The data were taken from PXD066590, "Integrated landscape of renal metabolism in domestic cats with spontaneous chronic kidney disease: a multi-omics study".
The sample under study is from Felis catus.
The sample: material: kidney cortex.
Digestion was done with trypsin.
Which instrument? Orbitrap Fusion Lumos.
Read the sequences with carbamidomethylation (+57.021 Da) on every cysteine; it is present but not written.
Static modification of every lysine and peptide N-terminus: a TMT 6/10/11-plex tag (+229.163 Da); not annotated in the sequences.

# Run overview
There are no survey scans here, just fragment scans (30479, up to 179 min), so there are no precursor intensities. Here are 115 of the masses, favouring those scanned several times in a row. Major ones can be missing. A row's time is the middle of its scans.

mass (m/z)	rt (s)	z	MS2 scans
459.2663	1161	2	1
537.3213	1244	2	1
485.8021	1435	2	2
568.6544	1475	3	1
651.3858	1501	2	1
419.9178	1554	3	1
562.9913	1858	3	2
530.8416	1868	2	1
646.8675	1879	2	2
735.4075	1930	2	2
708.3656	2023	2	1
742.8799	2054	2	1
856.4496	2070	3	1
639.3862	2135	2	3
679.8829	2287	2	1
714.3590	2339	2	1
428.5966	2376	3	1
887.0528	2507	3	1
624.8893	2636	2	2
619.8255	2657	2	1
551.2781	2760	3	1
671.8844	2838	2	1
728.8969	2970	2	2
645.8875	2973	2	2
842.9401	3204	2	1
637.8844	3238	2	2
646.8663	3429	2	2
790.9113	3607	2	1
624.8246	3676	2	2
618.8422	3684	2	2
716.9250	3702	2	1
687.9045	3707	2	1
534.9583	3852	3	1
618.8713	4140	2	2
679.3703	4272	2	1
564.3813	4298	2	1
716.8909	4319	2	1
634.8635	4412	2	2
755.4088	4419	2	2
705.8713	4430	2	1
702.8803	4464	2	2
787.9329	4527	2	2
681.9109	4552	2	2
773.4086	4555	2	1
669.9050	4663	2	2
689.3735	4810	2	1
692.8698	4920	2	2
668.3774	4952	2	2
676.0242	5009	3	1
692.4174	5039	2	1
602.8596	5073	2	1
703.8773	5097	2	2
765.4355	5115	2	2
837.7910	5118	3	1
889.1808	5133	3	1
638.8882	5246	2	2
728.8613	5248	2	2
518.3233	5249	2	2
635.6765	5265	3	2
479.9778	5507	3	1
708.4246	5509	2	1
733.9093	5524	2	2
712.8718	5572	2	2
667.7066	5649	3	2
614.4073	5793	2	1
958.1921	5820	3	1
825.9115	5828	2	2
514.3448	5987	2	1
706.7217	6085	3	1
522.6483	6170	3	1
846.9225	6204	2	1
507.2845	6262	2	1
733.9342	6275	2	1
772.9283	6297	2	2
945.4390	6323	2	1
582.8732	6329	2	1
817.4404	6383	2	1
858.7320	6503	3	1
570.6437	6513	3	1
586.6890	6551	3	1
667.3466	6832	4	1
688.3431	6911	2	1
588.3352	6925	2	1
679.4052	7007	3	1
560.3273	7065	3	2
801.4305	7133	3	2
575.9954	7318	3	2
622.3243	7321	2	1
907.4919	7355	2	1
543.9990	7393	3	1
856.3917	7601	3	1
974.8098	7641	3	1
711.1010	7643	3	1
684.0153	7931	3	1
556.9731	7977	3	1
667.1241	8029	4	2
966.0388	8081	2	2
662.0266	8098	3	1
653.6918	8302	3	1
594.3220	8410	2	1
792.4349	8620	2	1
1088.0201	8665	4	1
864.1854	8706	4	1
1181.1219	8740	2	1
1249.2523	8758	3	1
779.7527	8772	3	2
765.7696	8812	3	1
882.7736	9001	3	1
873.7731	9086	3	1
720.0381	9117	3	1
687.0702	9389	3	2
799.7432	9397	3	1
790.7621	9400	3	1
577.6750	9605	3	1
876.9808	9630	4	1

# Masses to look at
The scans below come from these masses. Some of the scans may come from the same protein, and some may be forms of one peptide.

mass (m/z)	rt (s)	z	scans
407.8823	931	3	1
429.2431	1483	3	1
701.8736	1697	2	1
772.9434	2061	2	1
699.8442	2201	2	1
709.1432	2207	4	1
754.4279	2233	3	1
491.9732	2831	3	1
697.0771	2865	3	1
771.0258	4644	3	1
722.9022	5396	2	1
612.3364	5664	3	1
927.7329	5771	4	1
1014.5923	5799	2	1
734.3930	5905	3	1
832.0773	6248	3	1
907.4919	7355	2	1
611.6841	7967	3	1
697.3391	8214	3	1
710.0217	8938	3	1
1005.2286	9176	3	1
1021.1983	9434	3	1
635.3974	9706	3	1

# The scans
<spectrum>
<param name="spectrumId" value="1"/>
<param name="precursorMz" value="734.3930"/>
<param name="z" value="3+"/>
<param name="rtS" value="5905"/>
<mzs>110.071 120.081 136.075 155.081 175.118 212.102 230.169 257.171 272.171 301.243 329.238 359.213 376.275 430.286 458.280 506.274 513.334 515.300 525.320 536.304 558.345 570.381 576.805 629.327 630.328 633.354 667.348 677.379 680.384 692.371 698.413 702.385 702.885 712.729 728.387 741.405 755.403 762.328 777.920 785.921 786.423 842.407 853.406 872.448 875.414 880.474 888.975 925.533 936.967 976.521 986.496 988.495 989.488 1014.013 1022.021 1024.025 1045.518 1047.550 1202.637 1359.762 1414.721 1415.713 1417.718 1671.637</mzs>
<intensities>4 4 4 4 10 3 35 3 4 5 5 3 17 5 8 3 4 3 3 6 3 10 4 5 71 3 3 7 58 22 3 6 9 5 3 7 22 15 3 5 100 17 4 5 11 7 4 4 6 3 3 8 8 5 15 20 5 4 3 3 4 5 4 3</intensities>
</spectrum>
What it could be:
  VEGDPDFYKPGISYR (99%)
From: Spondin-1 (SPON1, A0ABI7XIF1)
Fragment assignments: y1 175.12, y6 692.37, y7^2+ 525.32, y9 1359.76, y9^2+ 680.38, y11^2+ 786.42, y13^2+ 872.45, y14^2+ 936.97, b1 329.24, b2 458.28, b3 515.30, b4 630.33, b6 842.41, b9^2+ 755.40, b12^2+ 888.98, b12-17^2+ 880.47, a1 301.24, a2 430.29, precursor-18^3+ 728.39, int PG 155.08, imm. F 120.08, imm. Y 136.08, intact tag 230.17
Apparently also in the isolation window: EQCDLLGPGM[+15.9949]ADMCK (3+, m/z 733.68): y1 376.28, y2 536.30, y3 667.35, b4 762.33, y5 853.41, b5 875.41, b6 988.50, b7 1045.52

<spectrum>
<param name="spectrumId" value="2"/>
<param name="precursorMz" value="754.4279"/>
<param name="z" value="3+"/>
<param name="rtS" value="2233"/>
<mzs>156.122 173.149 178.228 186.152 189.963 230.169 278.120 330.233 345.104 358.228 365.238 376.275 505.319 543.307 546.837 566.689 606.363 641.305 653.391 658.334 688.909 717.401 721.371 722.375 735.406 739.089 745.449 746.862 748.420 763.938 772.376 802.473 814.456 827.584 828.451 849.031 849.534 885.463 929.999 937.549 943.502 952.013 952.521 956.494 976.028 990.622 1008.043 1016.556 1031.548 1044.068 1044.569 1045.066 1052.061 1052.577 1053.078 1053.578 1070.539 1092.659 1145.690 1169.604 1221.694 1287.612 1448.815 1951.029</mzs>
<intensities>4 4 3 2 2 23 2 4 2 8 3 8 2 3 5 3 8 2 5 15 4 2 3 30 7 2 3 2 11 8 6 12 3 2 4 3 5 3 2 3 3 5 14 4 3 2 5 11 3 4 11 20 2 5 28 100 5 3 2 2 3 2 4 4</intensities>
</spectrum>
What it could be:
  QGQDNLANVKETEK (99%)
From: Endoplasmic reticulum resident protein 29 (ERP29, A0ABI8AEB0)
Fragment assignments: y1 376.28, y2 505.32, y3 606.36, y4 735.41, y5 1092.66, y5^2+ 546.84, y7^2+ 653.39, y8^2+ 688.91, y9^2+ 745.45, y10^2+ 802.47, y13^2+ 952.52, b1 358.23, b3 543.31, b4 658.33, b5 772.38, b6 885.46, b7 956.49, b8 1070.54, b9 1169.60, b10^2+ 763.94, b11^2+ 828.45, b13^2+ 943.50, y4-18 717.40, b4-17 641.31, a1 330.23, precursor-18^3+ 748.42, intact tag 230.17

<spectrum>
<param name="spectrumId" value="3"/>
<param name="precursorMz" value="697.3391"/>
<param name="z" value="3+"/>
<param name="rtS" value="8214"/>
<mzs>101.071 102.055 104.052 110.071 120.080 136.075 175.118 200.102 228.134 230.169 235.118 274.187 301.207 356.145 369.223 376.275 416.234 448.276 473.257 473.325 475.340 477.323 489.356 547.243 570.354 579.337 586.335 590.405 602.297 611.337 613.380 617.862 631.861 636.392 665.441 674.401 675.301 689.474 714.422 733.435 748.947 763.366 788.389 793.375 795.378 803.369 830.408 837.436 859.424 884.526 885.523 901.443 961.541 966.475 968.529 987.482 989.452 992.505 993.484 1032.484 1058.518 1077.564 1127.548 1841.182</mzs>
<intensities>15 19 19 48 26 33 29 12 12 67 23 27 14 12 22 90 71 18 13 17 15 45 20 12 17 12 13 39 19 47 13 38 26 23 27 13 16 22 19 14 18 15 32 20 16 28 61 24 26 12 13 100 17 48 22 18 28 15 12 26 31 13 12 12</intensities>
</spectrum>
What it could be:
  QDELDAMAQALQEQDR (99%)
From: Protein PML (PML, A0ABI7YLR5)
Fragment assignments: y1 175.12, y4 547.24, y5 675.30, y6 788.39, y7 859.42, y8 987.48, y9 1058.52, b2 473.26, b3 602.30, b5 830.41, b6 901.44, b7 1032.48, imm. Q 101.07, imm. E 102.06, imm. M 104.05, intact tag 230.17

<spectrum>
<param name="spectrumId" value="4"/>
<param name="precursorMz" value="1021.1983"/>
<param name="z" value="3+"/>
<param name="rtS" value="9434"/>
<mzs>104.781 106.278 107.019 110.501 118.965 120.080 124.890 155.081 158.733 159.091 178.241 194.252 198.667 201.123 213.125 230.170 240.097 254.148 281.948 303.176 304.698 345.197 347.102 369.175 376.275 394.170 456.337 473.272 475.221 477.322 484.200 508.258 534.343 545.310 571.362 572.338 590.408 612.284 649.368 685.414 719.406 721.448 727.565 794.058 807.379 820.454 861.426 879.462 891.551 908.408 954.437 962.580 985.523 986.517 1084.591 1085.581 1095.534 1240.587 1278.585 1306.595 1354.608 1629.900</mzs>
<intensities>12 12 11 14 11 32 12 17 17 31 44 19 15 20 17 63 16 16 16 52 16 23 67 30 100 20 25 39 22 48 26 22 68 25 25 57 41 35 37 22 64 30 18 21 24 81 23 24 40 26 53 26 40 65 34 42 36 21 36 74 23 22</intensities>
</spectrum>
What it could be:
  TVDGMQQEGMPYTGVLYAGIMLTK (90%)
From: Trifunctional purine biosynthetic protein adenosine-3 (GART, A0ABI7YY15)
Fragment assignments: y1 376.28, y2 477.32, y3 590.41, y4 721.45, y6 891.55, y7 962.58, b3 545.31, b6 861.43, b10 1306.60, intact tag 230.17

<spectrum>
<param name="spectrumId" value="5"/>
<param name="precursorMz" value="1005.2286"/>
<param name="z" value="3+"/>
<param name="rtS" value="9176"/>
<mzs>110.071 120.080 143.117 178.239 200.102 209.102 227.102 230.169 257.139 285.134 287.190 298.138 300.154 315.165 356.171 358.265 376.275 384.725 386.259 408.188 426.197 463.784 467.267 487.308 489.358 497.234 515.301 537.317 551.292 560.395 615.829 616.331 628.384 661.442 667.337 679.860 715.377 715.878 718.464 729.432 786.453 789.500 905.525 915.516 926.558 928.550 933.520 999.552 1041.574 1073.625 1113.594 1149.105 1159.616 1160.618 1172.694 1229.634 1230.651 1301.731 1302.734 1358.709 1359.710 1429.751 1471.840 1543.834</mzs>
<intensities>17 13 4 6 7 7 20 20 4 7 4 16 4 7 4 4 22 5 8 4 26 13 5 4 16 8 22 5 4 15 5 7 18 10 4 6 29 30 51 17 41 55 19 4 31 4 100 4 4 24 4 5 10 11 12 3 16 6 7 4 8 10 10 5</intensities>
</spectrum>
What it could be:
  GVEITGFPEAQALGLEVFHAGTALK (99%)
From: Trifunctional purine biosynthetic protein adenosine-3 (GART, A0ABI7YY15)
Fragment assignments: y1 376.28, y2 489.36, y3 560.40, y4 661.44, y5 718.46, y6 789.50, y7 926.56, y7^2+ 463.78, y8 1073.63, y8^2+ 537.32, y9 1172.69, y10 1301.73, y12 1471.84, b1 287.19, b2 386.26, b3 515.30, b4 628.38, b5 729.43, b6 786.45, b7 933.52, b9 1159.62, b10 1230.65, b11 1358.71, b12 1429.75, b7-18 915.52, a2 358.27, a3 487.31, a7 905.53, precursor-17^3+ 999.55, int AQ 200.10, int HA 209.10, int PE 227.10, int FH-28 257.14, int FH 285.13, int PEA 298.14, int GLE 300.15, int FHA 356.17, int PEAQ 426.20, int PEAQA 497.23, imm. H 110.07, imm. F 120.08, intact tag 230.17, b9 M+1 1160.62, y10 M+1 1302.73

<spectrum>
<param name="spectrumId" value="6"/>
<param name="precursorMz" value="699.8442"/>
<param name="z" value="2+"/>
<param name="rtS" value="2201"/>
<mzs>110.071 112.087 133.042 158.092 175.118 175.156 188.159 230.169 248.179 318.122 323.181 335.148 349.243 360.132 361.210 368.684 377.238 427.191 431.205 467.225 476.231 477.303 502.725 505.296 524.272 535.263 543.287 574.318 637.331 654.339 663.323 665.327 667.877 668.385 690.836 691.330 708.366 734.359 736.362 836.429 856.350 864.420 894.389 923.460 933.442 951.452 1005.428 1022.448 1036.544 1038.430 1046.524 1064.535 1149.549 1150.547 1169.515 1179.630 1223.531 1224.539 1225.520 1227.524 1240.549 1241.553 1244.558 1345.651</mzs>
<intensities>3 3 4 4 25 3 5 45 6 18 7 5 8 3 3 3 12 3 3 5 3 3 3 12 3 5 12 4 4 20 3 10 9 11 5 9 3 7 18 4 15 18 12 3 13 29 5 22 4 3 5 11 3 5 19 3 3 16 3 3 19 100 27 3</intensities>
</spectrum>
What it could be:
  FQCAQSICR (99%)
From: C-type lectin domain-containing protein (PRG3, A0ABI7Y8M1)
Fragment assignments: y1 175.12, y2 335.15, y4 535.26, y5 663.32, y6 734.36, y7 894.39, y8 1022.45, b1 377.24, b2 505.30, b3 665.33, b4 736.36, b5 864.42, b6 951.45, b7 1064.54, y1-17 158.09, y2-17 318.12, y3-17 431.21, y8-17 1005.43, y8-18^2+ 502.73, b6-18 933.44, b7-18 1046.52, a1 349.24, a2 477.30, a3 637.33, a4 708.37, a5 836.43, a6 923.46, a7 1036.54, precursor-18^2+ 690.84, precursor-17^2+ 691.33, int QCA 360.13, imm. R-17 112.09, imm. C(cam) 133.04, intact tag 230.17

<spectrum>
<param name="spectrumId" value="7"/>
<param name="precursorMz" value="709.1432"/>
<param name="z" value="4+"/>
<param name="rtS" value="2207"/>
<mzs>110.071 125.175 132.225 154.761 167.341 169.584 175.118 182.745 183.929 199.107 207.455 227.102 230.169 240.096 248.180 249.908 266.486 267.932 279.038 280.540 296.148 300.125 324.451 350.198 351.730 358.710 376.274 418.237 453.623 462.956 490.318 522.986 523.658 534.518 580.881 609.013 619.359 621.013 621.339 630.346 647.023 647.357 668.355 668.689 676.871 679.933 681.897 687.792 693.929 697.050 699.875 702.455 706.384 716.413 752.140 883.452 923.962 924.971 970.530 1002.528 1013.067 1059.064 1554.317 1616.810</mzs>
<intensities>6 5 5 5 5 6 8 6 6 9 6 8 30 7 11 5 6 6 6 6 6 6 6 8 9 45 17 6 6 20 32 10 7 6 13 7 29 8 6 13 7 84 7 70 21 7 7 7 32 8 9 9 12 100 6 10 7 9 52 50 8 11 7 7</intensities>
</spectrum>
What it could be:
  KDTKPEPM[+15.9949]EEDLPENK picked at isotope +1 (95%)
From: Stress-induced-phosphoprotein 1 (STIP1, A0ABI8AM07)
Fragment assignments: y1 376.27, y2 490.32, y3 619.36, y4 716.41, y4^2+ 358.71, b2 702.46, b2^2+ 351.73, b4^2+ 580.88, b6^2+ 693.93, b6^3+ 462.96, b10^3+ 630.35, b11^2+ 1002.53, b11^3+ 668.69, b12^2+ 1059.06, b12^3+ 706.38, y4-17^2+ 350.20, int PE-28 199.11, int PE 227.10, intact tag 230.17

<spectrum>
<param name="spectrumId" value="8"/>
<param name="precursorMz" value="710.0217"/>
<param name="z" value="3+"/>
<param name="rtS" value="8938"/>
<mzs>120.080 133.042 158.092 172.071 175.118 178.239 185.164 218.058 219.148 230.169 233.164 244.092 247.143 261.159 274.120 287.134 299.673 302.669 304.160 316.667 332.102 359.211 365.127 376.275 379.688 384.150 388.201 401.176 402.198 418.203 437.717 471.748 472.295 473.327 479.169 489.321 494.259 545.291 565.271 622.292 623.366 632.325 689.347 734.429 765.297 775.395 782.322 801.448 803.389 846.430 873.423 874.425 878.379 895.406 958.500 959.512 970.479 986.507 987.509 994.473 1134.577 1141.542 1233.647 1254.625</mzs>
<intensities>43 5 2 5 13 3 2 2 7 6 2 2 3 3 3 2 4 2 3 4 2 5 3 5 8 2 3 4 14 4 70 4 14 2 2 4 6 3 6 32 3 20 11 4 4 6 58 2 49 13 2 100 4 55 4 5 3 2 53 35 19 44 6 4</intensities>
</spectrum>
What it could be:
  ELCGNALFVLCGFNER (75%)
Fragment assignments: y1 175.12, y2 304.16, y3 418.20, y4 565.27, y5 622.29, y6 782.32, y7 895.41, y8 994.47, y9 1141.54, y10 1254.63, b1 359.21, b2 472.30, b3 632.33, b4 689.35, b5 803.39, b6 874.43, b7 987.51, b8 1134.58, b9 1233.65, y1-17 158.09, y2-17 287.13, y3-17 401.18, y6-17 765.30, y7-17 878.38, b7-17 970.48, a5 775.40, a6 846.43, a7 959.51, int GN 172.07, int CG 218.06, int FV-28 219.15, int LF-28 233.16, int NE 244.09, int FV 247.14, int LF 261.16, int LC 274.12, int CGN 332.10, int CGF 365.13, int CGFN 479.17, imm. F 120.08, imm. C(cam) 133.04, intact tag 230.17

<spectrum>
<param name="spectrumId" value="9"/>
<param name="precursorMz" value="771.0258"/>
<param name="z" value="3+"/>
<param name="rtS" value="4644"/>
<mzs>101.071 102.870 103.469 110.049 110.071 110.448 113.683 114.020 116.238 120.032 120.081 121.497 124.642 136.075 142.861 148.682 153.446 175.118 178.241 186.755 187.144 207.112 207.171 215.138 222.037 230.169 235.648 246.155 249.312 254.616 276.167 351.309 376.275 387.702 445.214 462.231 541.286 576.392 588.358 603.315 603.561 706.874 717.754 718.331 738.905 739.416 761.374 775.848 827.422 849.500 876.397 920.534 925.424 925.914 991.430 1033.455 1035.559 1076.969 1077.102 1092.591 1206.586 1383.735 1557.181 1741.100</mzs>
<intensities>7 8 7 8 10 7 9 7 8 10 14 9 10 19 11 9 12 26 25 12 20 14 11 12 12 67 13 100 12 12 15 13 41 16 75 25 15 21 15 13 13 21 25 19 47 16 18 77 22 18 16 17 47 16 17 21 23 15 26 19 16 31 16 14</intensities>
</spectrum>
What it could be:
  GDRSEDFGLNDDLADTDAR (99%)
From: Annexin (ANXA1, A0ABI7YAP7)
Fragment assignments: y1 175.12, y2 246.16, y4 462.23, y7 761.37, y8 876.40, y9 991.43, b5^2+ 387.70, b6^2+ 445.21, b9 1206.59, b11^2+ 718.33, b12^2+ 775.85, b15^2+ 925.42, b17^2+ 1033.46, b3-17 541.29, imm. F 120.08, intact tag 230.17

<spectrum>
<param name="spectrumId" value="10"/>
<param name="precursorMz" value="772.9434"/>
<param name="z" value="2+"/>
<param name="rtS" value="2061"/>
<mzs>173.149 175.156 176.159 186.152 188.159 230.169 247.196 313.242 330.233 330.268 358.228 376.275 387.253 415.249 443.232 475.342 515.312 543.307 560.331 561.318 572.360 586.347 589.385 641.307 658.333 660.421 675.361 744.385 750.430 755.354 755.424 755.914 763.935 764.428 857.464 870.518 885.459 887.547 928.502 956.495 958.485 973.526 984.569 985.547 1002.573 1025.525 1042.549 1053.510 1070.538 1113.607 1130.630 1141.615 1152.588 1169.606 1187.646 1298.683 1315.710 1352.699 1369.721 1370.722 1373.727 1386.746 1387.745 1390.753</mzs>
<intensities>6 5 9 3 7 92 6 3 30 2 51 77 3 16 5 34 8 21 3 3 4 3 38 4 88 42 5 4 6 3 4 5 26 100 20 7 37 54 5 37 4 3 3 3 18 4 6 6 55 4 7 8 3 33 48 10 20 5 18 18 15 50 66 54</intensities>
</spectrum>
Against scan 2, the neutral mass is about 716.39 Da lighter. Shared peaks include scan 2's b1, b3, b4, b6, b7, b8, b9 and y1. Moved by the same mass, divided by the ion's charge: scan 2's y9^2+ to 387.25 (y5^2+ here).
What it could be:
  QGQDNLANVK (99%)
From: Endoplasmic reticulum resident protein 29 (ERP29, A0ABI8AEB0)
Fragment assignments: y1 376.28, y2 475.34, y3 589.39, y4 660.42, y5^2+ 387.25, y6 887.55, y7 1002.57, y8 1130.63, y9 1187.65, b1 358.23, b2 415.25, b3 543.31, b4 658.33, b6 885.46, b7 956.50, b8 1070.54, b9 1169.61, y3-17 572.36, y6-17 870.52, y7-18 984.57, y7-17 985.55, y8-17 1113.61, b4-17 641.31, b5-17 755.35, b8-17 1053.51, b9-17 1152.59, a1 330.23, a3 515.31, a6 857.46, a7 928.50, a8 1042.55, a9 1141.62, precursor-18^2+ 763.94, precursor-17^2+ 764.43, intact tag 230.17

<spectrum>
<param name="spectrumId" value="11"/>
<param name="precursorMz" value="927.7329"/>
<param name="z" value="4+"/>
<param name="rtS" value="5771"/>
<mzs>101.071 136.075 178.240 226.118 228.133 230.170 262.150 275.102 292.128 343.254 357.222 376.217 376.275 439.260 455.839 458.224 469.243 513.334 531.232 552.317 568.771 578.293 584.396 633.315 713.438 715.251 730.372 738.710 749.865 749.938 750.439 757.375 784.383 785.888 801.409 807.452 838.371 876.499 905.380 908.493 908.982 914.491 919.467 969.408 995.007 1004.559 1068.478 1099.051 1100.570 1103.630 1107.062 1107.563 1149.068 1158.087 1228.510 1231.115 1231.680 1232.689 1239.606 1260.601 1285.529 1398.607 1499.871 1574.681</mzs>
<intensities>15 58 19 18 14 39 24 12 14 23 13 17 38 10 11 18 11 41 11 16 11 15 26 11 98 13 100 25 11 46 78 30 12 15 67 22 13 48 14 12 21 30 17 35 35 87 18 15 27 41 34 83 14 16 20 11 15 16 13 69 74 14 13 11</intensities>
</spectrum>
What it could be:
  ILQEYQVQYTPQGDSDN[+0.9840]GKENQTVHK (65%)
From: glutaminase (GLS, A0ABI7ZHV7), if the peptide is right
Fragment assignments: y1 376.28, y2 513.33, y9^2+ 749.94, y10^2+ 807.45, y16^2+ 1107.06, b1 343.25, b3 584.40, b4 713.44, b5 876.50, b6 1004.56, b7 1103.63, b8 1231.68, y17-17^2+ 1149.07, imm. Q 101.07, imm. Y 136.08, intact tag 230.17, y9^2+ M+1 750.44, y16^2+ M+1 1107.56, b8 M+1 1232.69

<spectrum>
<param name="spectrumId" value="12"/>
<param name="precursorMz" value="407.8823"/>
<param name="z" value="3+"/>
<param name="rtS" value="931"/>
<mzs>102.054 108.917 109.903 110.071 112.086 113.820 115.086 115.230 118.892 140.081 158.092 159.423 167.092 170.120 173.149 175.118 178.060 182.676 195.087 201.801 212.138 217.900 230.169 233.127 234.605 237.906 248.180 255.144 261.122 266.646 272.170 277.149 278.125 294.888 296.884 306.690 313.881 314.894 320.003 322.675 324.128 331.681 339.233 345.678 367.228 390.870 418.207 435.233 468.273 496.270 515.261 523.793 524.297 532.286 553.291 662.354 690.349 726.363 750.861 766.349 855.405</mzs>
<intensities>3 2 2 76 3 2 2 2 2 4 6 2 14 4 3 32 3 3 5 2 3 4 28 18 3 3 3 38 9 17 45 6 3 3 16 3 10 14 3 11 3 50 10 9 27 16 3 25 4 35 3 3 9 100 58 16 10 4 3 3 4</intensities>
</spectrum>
What it could be:
  HEGHPYPR (99%)
From: Thrombospondin-like N-terminal domain-containing protein (COL18A1, A0ABI7ZPG2)
Fragment assignments: y1 175.12, y2 272.17, y3 435.23, y4 532.29, y4^2+ 266.65, y6 726.36, y7 855.41, b1 367.23, b2 496.27, b3 553.29, b3^2+ 277.15, b4 690.35, b4^2+ 345.68, y1-17 158.09, y2-17 255.14, y3-17 418.21, y4-17 515.26, a1 339.23, a2 468.27, a4 662.35, int GH-28 167.09, int GH 195.09, int PY-28 233.13, int PY 261.12, int EGH 324.13, imm. E 102.05, imm. H 110.07, imm. R-17 112.09, intact tag 230.17

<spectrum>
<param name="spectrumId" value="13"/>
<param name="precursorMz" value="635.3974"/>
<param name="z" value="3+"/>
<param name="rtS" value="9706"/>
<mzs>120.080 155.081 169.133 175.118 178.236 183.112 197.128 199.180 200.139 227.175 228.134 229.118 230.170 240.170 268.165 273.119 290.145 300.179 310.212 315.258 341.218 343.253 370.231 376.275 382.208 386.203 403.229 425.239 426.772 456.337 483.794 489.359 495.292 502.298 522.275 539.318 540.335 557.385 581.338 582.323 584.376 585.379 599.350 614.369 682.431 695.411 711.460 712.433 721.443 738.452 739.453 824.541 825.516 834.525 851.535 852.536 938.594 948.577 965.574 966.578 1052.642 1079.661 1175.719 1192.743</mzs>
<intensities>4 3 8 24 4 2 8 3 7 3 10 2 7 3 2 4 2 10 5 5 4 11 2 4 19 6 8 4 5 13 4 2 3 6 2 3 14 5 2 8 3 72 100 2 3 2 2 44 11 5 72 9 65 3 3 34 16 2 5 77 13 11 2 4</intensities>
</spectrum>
What it could be:
  ILEPGLNILIPVLDR (99%)
From: Band 7 domain-containing protein (STOML2, A0ABI7WVI0)
Fragment assignments: y1 175.12, y2 290.15, y3 403.23, y4 502.30, y5 599.35, y5^2+ 300.18, y6 712.43, y7 825.52, y8 938.59, y9 1052.64, b1 343.25, b2 456.34, b3 585.38, b4 682.43, b5 739.45, b6 852.54, b7 966.58, b8 1079.66, b9 1192.74, y2-17 273.12, y3-17 386.20, y5-18 581.34, y5-17 582.32, y6-17 695.41, b5-18 721.44, b6-18 834.53, b7-18 948.58, b9-17 1175.72, a1 315.26, a3 557.39, a5 711.46, a6 824.54, int PG 155.08, int PV-28 169.13, int PV 197.13, int IL-28 199.18, int LN-28 200.14, int IL 227.18, int LN 228.13, int LD 229.12, int PGL 268.17, int IPV 310.21, int LNI 341.22, int PGLN 382.21, int PVLD 425.24, int PGLNI 495.29, intact tag 230.17

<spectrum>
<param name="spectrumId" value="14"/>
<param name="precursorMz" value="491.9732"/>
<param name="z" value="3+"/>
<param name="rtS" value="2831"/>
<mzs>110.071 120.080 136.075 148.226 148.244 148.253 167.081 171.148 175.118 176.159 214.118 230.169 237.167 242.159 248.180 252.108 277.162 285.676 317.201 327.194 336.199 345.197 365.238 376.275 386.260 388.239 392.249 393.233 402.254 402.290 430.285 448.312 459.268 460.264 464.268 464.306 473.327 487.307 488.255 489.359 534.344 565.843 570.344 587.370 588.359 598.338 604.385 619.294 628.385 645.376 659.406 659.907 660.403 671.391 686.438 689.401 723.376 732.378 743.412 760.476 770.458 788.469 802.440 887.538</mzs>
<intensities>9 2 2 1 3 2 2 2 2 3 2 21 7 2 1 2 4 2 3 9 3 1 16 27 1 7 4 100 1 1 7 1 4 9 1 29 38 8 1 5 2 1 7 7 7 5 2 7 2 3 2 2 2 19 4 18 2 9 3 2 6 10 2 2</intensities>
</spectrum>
What it could be:
  SAVTTVVNPK (99%)
From: Integrin beta-1 (ITGB1, P53713)
Fragment assignments: y1 376.28, y2 473.33, y2^2+ 237.17, y3 587.37, y4 686.44, b1 317.20, b2 388.24, b3 487.31, b4 588.36, b5 689.40, b6 788.47, b7 887.54, y3-17^2+ 285.68, b4-18 570.34, b5-18 671.39, b6-18 770.46, a6 760.48, intact tag 230.17

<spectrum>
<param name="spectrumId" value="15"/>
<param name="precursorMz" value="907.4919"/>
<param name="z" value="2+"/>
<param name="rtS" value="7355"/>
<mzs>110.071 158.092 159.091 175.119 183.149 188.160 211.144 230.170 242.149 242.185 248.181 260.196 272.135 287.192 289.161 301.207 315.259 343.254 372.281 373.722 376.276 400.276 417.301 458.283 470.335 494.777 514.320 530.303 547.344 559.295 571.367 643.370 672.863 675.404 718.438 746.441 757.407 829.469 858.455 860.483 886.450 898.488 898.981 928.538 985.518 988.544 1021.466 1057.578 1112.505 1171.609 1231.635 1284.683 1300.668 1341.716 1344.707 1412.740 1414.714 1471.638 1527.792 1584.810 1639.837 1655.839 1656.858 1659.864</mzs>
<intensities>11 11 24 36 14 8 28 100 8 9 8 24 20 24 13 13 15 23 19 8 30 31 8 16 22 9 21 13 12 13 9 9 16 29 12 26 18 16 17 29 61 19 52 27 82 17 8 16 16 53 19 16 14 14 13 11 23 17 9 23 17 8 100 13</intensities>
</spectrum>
What it could be:
  GLNENEVWIGAINR (99%)
From: C-type lectin domain-containing protein (PRG3, A0ABI7Y8M1)
Fragment assignments: y1 175.12, y2 289.16, y5 530.30, y7 829.47, y8 928.54, y9 1057.58, y11 1300.67, y12 1414.71, y13 1527.79, b1 287.19, b2 400.28, b3 514.32, b4 643.37, b5 757.41, b6 886.45, b7 985.52, b8 1171.61, b9 1284.68, b10 1341.72, b11 1412.74, y1-17 158.09, y2-17 272.14, a2 372.28, a6 858.46, precursor-18^2+ 898.49, precursor-17^2+ 898.98, int IGA 242.15, imm. W 159.09, intact tag 230.17

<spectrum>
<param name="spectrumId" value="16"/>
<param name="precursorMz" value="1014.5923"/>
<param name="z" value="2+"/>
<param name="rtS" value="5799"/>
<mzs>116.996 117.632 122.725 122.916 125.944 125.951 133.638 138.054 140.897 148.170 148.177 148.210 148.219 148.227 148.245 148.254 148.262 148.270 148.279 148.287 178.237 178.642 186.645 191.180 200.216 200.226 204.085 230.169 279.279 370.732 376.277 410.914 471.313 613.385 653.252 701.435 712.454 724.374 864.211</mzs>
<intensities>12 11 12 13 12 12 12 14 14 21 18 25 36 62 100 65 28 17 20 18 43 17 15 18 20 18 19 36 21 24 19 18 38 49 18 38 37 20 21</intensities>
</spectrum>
What it could be:
  LQAAVGTSPTTAPVEK (90%)
From: Apolipoprotein E (NOP53, A0ABI7Y5R7)
Fragment assignments: y1 376.28, y4 701.44, b2 471.31, b4 613.39, b5 712.45, intact tag 230.17

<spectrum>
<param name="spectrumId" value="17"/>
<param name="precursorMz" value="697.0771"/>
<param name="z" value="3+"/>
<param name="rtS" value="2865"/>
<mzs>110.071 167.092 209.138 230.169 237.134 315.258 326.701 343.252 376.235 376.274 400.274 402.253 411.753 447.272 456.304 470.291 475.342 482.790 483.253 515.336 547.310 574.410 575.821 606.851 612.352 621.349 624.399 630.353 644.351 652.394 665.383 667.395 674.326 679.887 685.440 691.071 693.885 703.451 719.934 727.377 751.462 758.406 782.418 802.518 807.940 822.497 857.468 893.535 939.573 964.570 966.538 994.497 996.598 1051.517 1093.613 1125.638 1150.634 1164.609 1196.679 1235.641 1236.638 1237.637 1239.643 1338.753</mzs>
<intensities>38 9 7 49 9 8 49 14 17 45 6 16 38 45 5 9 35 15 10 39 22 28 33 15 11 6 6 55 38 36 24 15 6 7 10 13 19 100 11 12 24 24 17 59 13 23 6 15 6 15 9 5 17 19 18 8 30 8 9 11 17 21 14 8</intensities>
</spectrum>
What it could be:
  TALHVAAAEGHVEVVK (99%)
From: glutaminase (GLS, A0ABI7ZHV7)
Fragment assignments: y1 376.27, y2 475.34, y3 574.41, y4 703.45, y5 802.52, y6 939.57, y6^2+ 470.29, y7 996.60, y8 1125.64, y9 1196.68, y11 1338.75, b2 402.25, b3 515.34, b4 652.39, b4^2+ 326.70, b5 751.46, b5^2+ 376.24, b6 822.50, b6^2+ 411.75, b7 893.54, b7^2+ 447.27, b8 964.57, b8^2+ 482.79, b9 1093.61, b9^2+ 547.31, b10 1150.63, b10^2+ 575.82, b11^2+ 644.35, b12^2+ 693.89, b13^2+ 758.41, b14^2+ 807.94, b15^2+ 857.47, y4-18 685.44, a4 624.40, precursor-18^3+ 691.07, int HV-28 209.14, int HV 237.13, imm. H 110.07, intact tag 230.17

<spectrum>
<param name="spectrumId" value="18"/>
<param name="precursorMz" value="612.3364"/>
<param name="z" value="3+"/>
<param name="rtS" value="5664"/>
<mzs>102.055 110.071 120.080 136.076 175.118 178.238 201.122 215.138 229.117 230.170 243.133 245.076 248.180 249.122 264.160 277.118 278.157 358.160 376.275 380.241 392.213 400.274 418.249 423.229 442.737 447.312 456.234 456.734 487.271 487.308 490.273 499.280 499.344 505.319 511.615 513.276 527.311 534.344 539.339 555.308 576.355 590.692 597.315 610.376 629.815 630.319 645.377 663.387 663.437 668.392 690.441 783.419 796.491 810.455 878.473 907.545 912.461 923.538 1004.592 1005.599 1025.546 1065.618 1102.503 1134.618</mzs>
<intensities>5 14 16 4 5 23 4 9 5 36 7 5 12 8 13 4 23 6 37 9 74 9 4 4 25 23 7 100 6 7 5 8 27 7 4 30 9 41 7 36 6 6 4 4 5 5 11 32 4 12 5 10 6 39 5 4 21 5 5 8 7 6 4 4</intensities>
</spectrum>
What it could be:
  TSHIDELFESAK (99%)
From: glutaminase (GLS, A0ABI7ZHV7)
Fragment assignments: y1 376.28, y2 447.31, y3 534.34, y4 663.39, y5 810.46, y6 923.54, b2 418.25, b3 555.31, b3^2+ 278.16, b4 668.39, b5 783.42, b5^2+ 392.21, b6 912.46, b6^2+ 456.73, b7 1025.55, b7^2+ 513.28, y4-18 645.38, a3 527.31, int ID-28 201.12, int EL-28 215.14, int ID 229.12, int EL 243.13, int DE 245.08, int FE-28 249.12, int FE 277.12, int IDE 358.16, imm. E 102.06, imm. H 110.07, imm. F 120.08, intact tag 230.17

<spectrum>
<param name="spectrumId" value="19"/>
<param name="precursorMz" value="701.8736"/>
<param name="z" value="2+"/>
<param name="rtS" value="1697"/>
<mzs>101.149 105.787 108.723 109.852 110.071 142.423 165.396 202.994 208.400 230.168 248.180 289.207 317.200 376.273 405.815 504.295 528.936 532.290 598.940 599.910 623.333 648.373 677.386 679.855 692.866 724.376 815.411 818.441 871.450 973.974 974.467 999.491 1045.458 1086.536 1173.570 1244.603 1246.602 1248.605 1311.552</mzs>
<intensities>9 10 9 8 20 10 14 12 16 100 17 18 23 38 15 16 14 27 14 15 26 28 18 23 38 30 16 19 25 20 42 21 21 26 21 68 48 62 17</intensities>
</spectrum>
What it could be:
  SSQFTSCK (99%)
From: Spondin-1 (SPON1, A0ABI7XIF1)
Fragment assignments: y1 376.27, y3 623.33, y4 724.38, y5 871.45, y7 1086.54, b1 317.20, b3 532.29, a1 289.21, a3 504.30, precursor-18^2+ 692.87, intact tag 230.17

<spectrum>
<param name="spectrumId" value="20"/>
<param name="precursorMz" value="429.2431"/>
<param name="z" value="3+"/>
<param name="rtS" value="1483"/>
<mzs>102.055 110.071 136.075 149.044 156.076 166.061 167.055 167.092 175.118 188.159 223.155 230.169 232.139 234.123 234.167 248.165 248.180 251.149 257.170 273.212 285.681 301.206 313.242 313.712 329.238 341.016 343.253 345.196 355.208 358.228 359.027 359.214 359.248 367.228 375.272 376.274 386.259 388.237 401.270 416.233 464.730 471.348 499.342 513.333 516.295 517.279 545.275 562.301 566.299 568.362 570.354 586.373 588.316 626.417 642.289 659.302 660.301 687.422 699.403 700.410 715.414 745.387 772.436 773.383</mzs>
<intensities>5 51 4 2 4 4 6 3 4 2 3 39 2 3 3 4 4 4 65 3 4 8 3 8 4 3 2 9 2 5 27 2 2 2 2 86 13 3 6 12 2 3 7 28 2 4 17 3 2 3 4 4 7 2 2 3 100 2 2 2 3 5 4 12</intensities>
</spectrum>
What it could be:
  DAEDLHK (99%)
From: Apolipoprotein E (NOP53, A0ABI7Y5R7)
Fragment assignments: y1 376.27, y2 513.33, y2^2+ 257.17, y3 626.42, y3^2+ 313.71, b1 345.20, b2 416.23, b3 545.28, b4 660.30, b5 773.38, y1-17 359.25, b4-18 642.29, a2 388.24, a3 517.28, a5 745.39, int LH-28 223.16, int LH 251.15, imm. E 102.06, imm. H 110.07, intact tag 230.17

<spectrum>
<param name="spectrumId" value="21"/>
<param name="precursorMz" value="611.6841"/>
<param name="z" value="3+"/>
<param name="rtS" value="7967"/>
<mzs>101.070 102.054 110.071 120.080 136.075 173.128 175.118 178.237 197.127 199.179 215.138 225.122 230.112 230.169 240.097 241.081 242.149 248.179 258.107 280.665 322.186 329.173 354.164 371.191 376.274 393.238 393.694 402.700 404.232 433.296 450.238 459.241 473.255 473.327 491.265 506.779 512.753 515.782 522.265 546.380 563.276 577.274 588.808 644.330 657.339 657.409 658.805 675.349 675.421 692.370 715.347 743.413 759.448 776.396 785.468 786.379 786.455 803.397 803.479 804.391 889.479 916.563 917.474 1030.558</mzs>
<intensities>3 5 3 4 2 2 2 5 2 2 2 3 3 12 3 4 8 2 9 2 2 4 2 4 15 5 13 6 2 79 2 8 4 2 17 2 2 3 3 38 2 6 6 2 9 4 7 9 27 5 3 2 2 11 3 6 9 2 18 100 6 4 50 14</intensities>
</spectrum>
What it could be:
  SSSPSEILQELGK (99%)
From: glutaminase (GLS, A0ABI7ZHV7)
Fragment assignments: y1 376.27, y2 433.30, y3 546.38, y4 675.42, y5 803.48, y6 916.56, b2 404.23, b3 491.27, b5 675.35, b6 804.39, b7 917.47, b8 1030.56, y4-18 657.41, y5-18 785.47, y5-17 786.46, y5-18^2+ 393.24, b3-18 473.26, b5-18 657.34, b6-18 786.38, a6 776.40, a7 889.48, int QE-28 230.11, int QE-18 240.10, int LQ 242.15, int QE 258.11, int LQE 371.19, imm. Q 101.07, imm. E 102.05, intact tag 230.17

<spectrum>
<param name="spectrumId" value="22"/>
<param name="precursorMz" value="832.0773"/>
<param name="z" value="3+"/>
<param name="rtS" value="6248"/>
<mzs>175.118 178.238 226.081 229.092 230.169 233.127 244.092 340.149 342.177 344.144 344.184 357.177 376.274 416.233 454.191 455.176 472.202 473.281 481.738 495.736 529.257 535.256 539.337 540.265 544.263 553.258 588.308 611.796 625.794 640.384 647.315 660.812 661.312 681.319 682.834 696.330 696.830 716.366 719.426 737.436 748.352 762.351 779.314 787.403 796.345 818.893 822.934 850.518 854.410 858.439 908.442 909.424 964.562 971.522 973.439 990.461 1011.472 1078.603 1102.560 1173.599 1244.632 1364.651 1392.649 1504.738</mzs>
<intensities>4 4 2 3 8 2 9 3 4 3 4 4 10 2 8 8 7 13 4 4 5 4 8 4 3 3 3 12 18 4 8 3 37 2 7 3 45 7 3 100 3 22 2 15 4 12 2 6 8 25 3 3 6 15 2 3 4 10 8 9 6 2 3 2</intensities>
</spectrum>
What it could be:
  ADRDESSPYAAMLAAQDVAQR (99%)
From: Ribosomal protein S14 (RPS14, A0ABI7YH48)
Fragment assignments: y1 175.12, y4 473.28, y5 588.31, y6 716.37, y7 787.40, y8 858.44, y9 971.52, y10 1102.56, y11 1173.60, y12 1244.63, b2 416.23, b4^2+ 344.18, b7 990.46, b7^2+ 495.74, b8^2+ 544.26, b9^2+ 625.79, b10^2+ 661.31, b11 1392.65, b11^2+ 696.83, b12^2+ 762.35, b13^2+ 818.89, b14^2+ 854.41, b17^2+ 1011.47, b7-17 973.44, b8-18^2+ 535.26, a11 1364.65, int QD 244.09, int PYAAML 647.32, intact tag 230.17

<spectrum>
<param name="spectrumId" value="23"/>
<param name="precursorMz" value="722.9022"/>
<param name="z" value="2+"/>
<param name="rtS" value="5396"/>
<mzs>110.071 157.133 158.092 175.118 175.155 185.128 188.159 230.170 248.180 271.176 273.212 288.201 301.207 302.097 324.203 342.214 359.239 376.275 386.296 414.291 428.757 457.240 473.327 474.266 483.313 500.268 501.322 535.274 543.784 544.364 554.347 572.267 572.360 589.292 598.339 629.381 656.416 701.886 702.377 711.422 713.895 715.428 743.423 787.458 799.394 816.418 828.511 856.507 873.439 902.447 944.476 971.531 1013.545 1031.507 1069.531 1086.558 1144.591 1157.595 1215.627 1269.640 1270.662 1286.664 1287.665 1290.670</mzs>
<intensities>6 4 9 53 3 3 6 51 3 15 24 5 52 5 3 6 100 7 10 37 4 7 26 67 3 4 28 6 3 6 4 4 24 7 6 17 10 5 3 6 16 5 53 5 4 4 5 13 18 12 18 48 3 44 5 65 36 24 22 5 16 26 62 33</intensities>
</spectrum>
What it could be:
  ALSAGNIDDALR (99%)
From: Stress-induced-phosphoprotein 1 (STIP1, A0ABI8AM07)
Fragment assignments: y1 175.12, y2 288.20, y3 359.24, y4 474.27, y5 589.29, y6 702.38, y7 816.42, y8 873.44, y9 944.48, y10 1031.51, y11 1144.59, b1 301.21, b2 414.29, b3 501.32, b4 572.36, b5 629.38, b6 743.42, b7 856.51, b8 971.53, b9 1086.56, b10 1157.60, y1-17 158.09, y2-17 271.18, y3-17 342.21, y4-17 457.24, y5-17 572.27, y7-17 799.39, b3-18 483.31, b4-18 554.35, b9-17 1069.53, a1 273.21, a2 386.30, a3 473.33, a4 544.36, a6 715.43, a7 828.51, precursor-18^2+ 713.90, int AL-28 157.13, int AL 185.13, int DDA 302.10, intact tag 230.17

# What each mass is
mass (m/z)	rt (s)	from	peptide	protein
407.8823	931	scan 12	HEGHPYPR	COL18A1
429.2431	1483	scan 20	DAEDLHK	NOP53
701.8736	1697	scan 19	SSQFTSCK	SPON1
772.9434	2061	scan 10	QGQDNLANVK	ERP29
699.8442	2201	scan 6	FQCAQSICR	PRG3
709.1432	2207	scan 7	KDTKPEPM[+15.9949]EEDLPENK picked at isotope +1	STIP1
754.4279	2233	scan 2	QGQDNLANVKETEK	ERP29
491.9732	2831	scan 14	SAVTTVVNPK	ITGB1
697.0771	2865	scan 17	TALHVAAAEGHVEVVK	GLS
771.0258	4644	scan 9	GDRSEDFGLNDDLADTDAR	ANXA1
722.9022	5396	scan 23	ALSAGNIDDALR	STIP1
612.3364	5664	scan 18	TSHIDELFESAK	GLS
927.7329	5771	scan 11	ILQEYQVQYTPQGDSDN[+0.9840]GKENQTVHK (uncertain)	GLS, if the peptide is right
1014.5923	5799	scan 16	LQAAVGTSPTTAPVEK	NOP53
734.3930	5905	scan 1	VEGDPDFYKPGISYR	SPON1
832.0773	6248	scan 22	ADRDESSPYAAMLAAQDVAQR	RPS14
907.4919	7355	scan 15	GLNENEVWIGAINR	PRG3
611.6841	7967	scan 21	SSSPSEILQELGK	GLS
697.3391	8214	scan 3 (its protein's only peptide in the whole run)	QDELDAMAQALQEQDR	PML (rests on one peptide)
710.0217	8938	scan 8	ELCGNALFVLCGFNER (uncertain)	-
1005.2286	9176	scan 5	GVEITGFPEAQALGLEVFHAGTALK	GART
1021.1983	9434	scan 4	TVDGMQQEGMPYTGVLYAGIMLTK	GART
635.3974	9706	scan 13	ILEPGLNILIPVLDR	STOML2

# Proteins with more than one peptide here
- Scans 1 and 19: 2 peptides of Spondin-1 (SPON1, A0ABI7XIF1). These scans cover residues 65-79 and 787-794 of its 807 residues.
- Scans 2 and 10: 2 peptides of Endoplasmic reticulum resident protein 29 (ERP29, A0ABI8AEB0). These scans cover residues 183-196 of its 261 residues.
- Scans 4 and 5: 2 peptides of Trifunctional purine biosynthetic protein adenosine-3 (GART, A0ABI7YY15). These scans cover residues 258-281 and 351-375 of its 1009 residues.
- Scans 6 and 15: 2 peptides of C-type lectin domain-containing protein (PRG3, A0ABI7Y8M1). These scans cover residues 121-129 and 154-167 of its 225 residues.
- Scans 7 and 23: 2 peptides of Stress-induced-phosphoprotein 1 (STIP1, A0ABI8AM07). These scans cover residues 14-25 and 207-222 of its 630 residues.
- Scans 16 and 20: 2 peptides of Apolipoprotein E (NOP53, A0ABI7Y5R7). These scans cover residues 382-388 and 503-518 of its 519 residues.
- Scans 17, 18 and 21: 3 peptides of glutaminase (GLS, A0ABI7ZHV7). These scans cover residues 73-85, 231-242 and 591-606 of its 672 residues. Scan 11 may belong here too.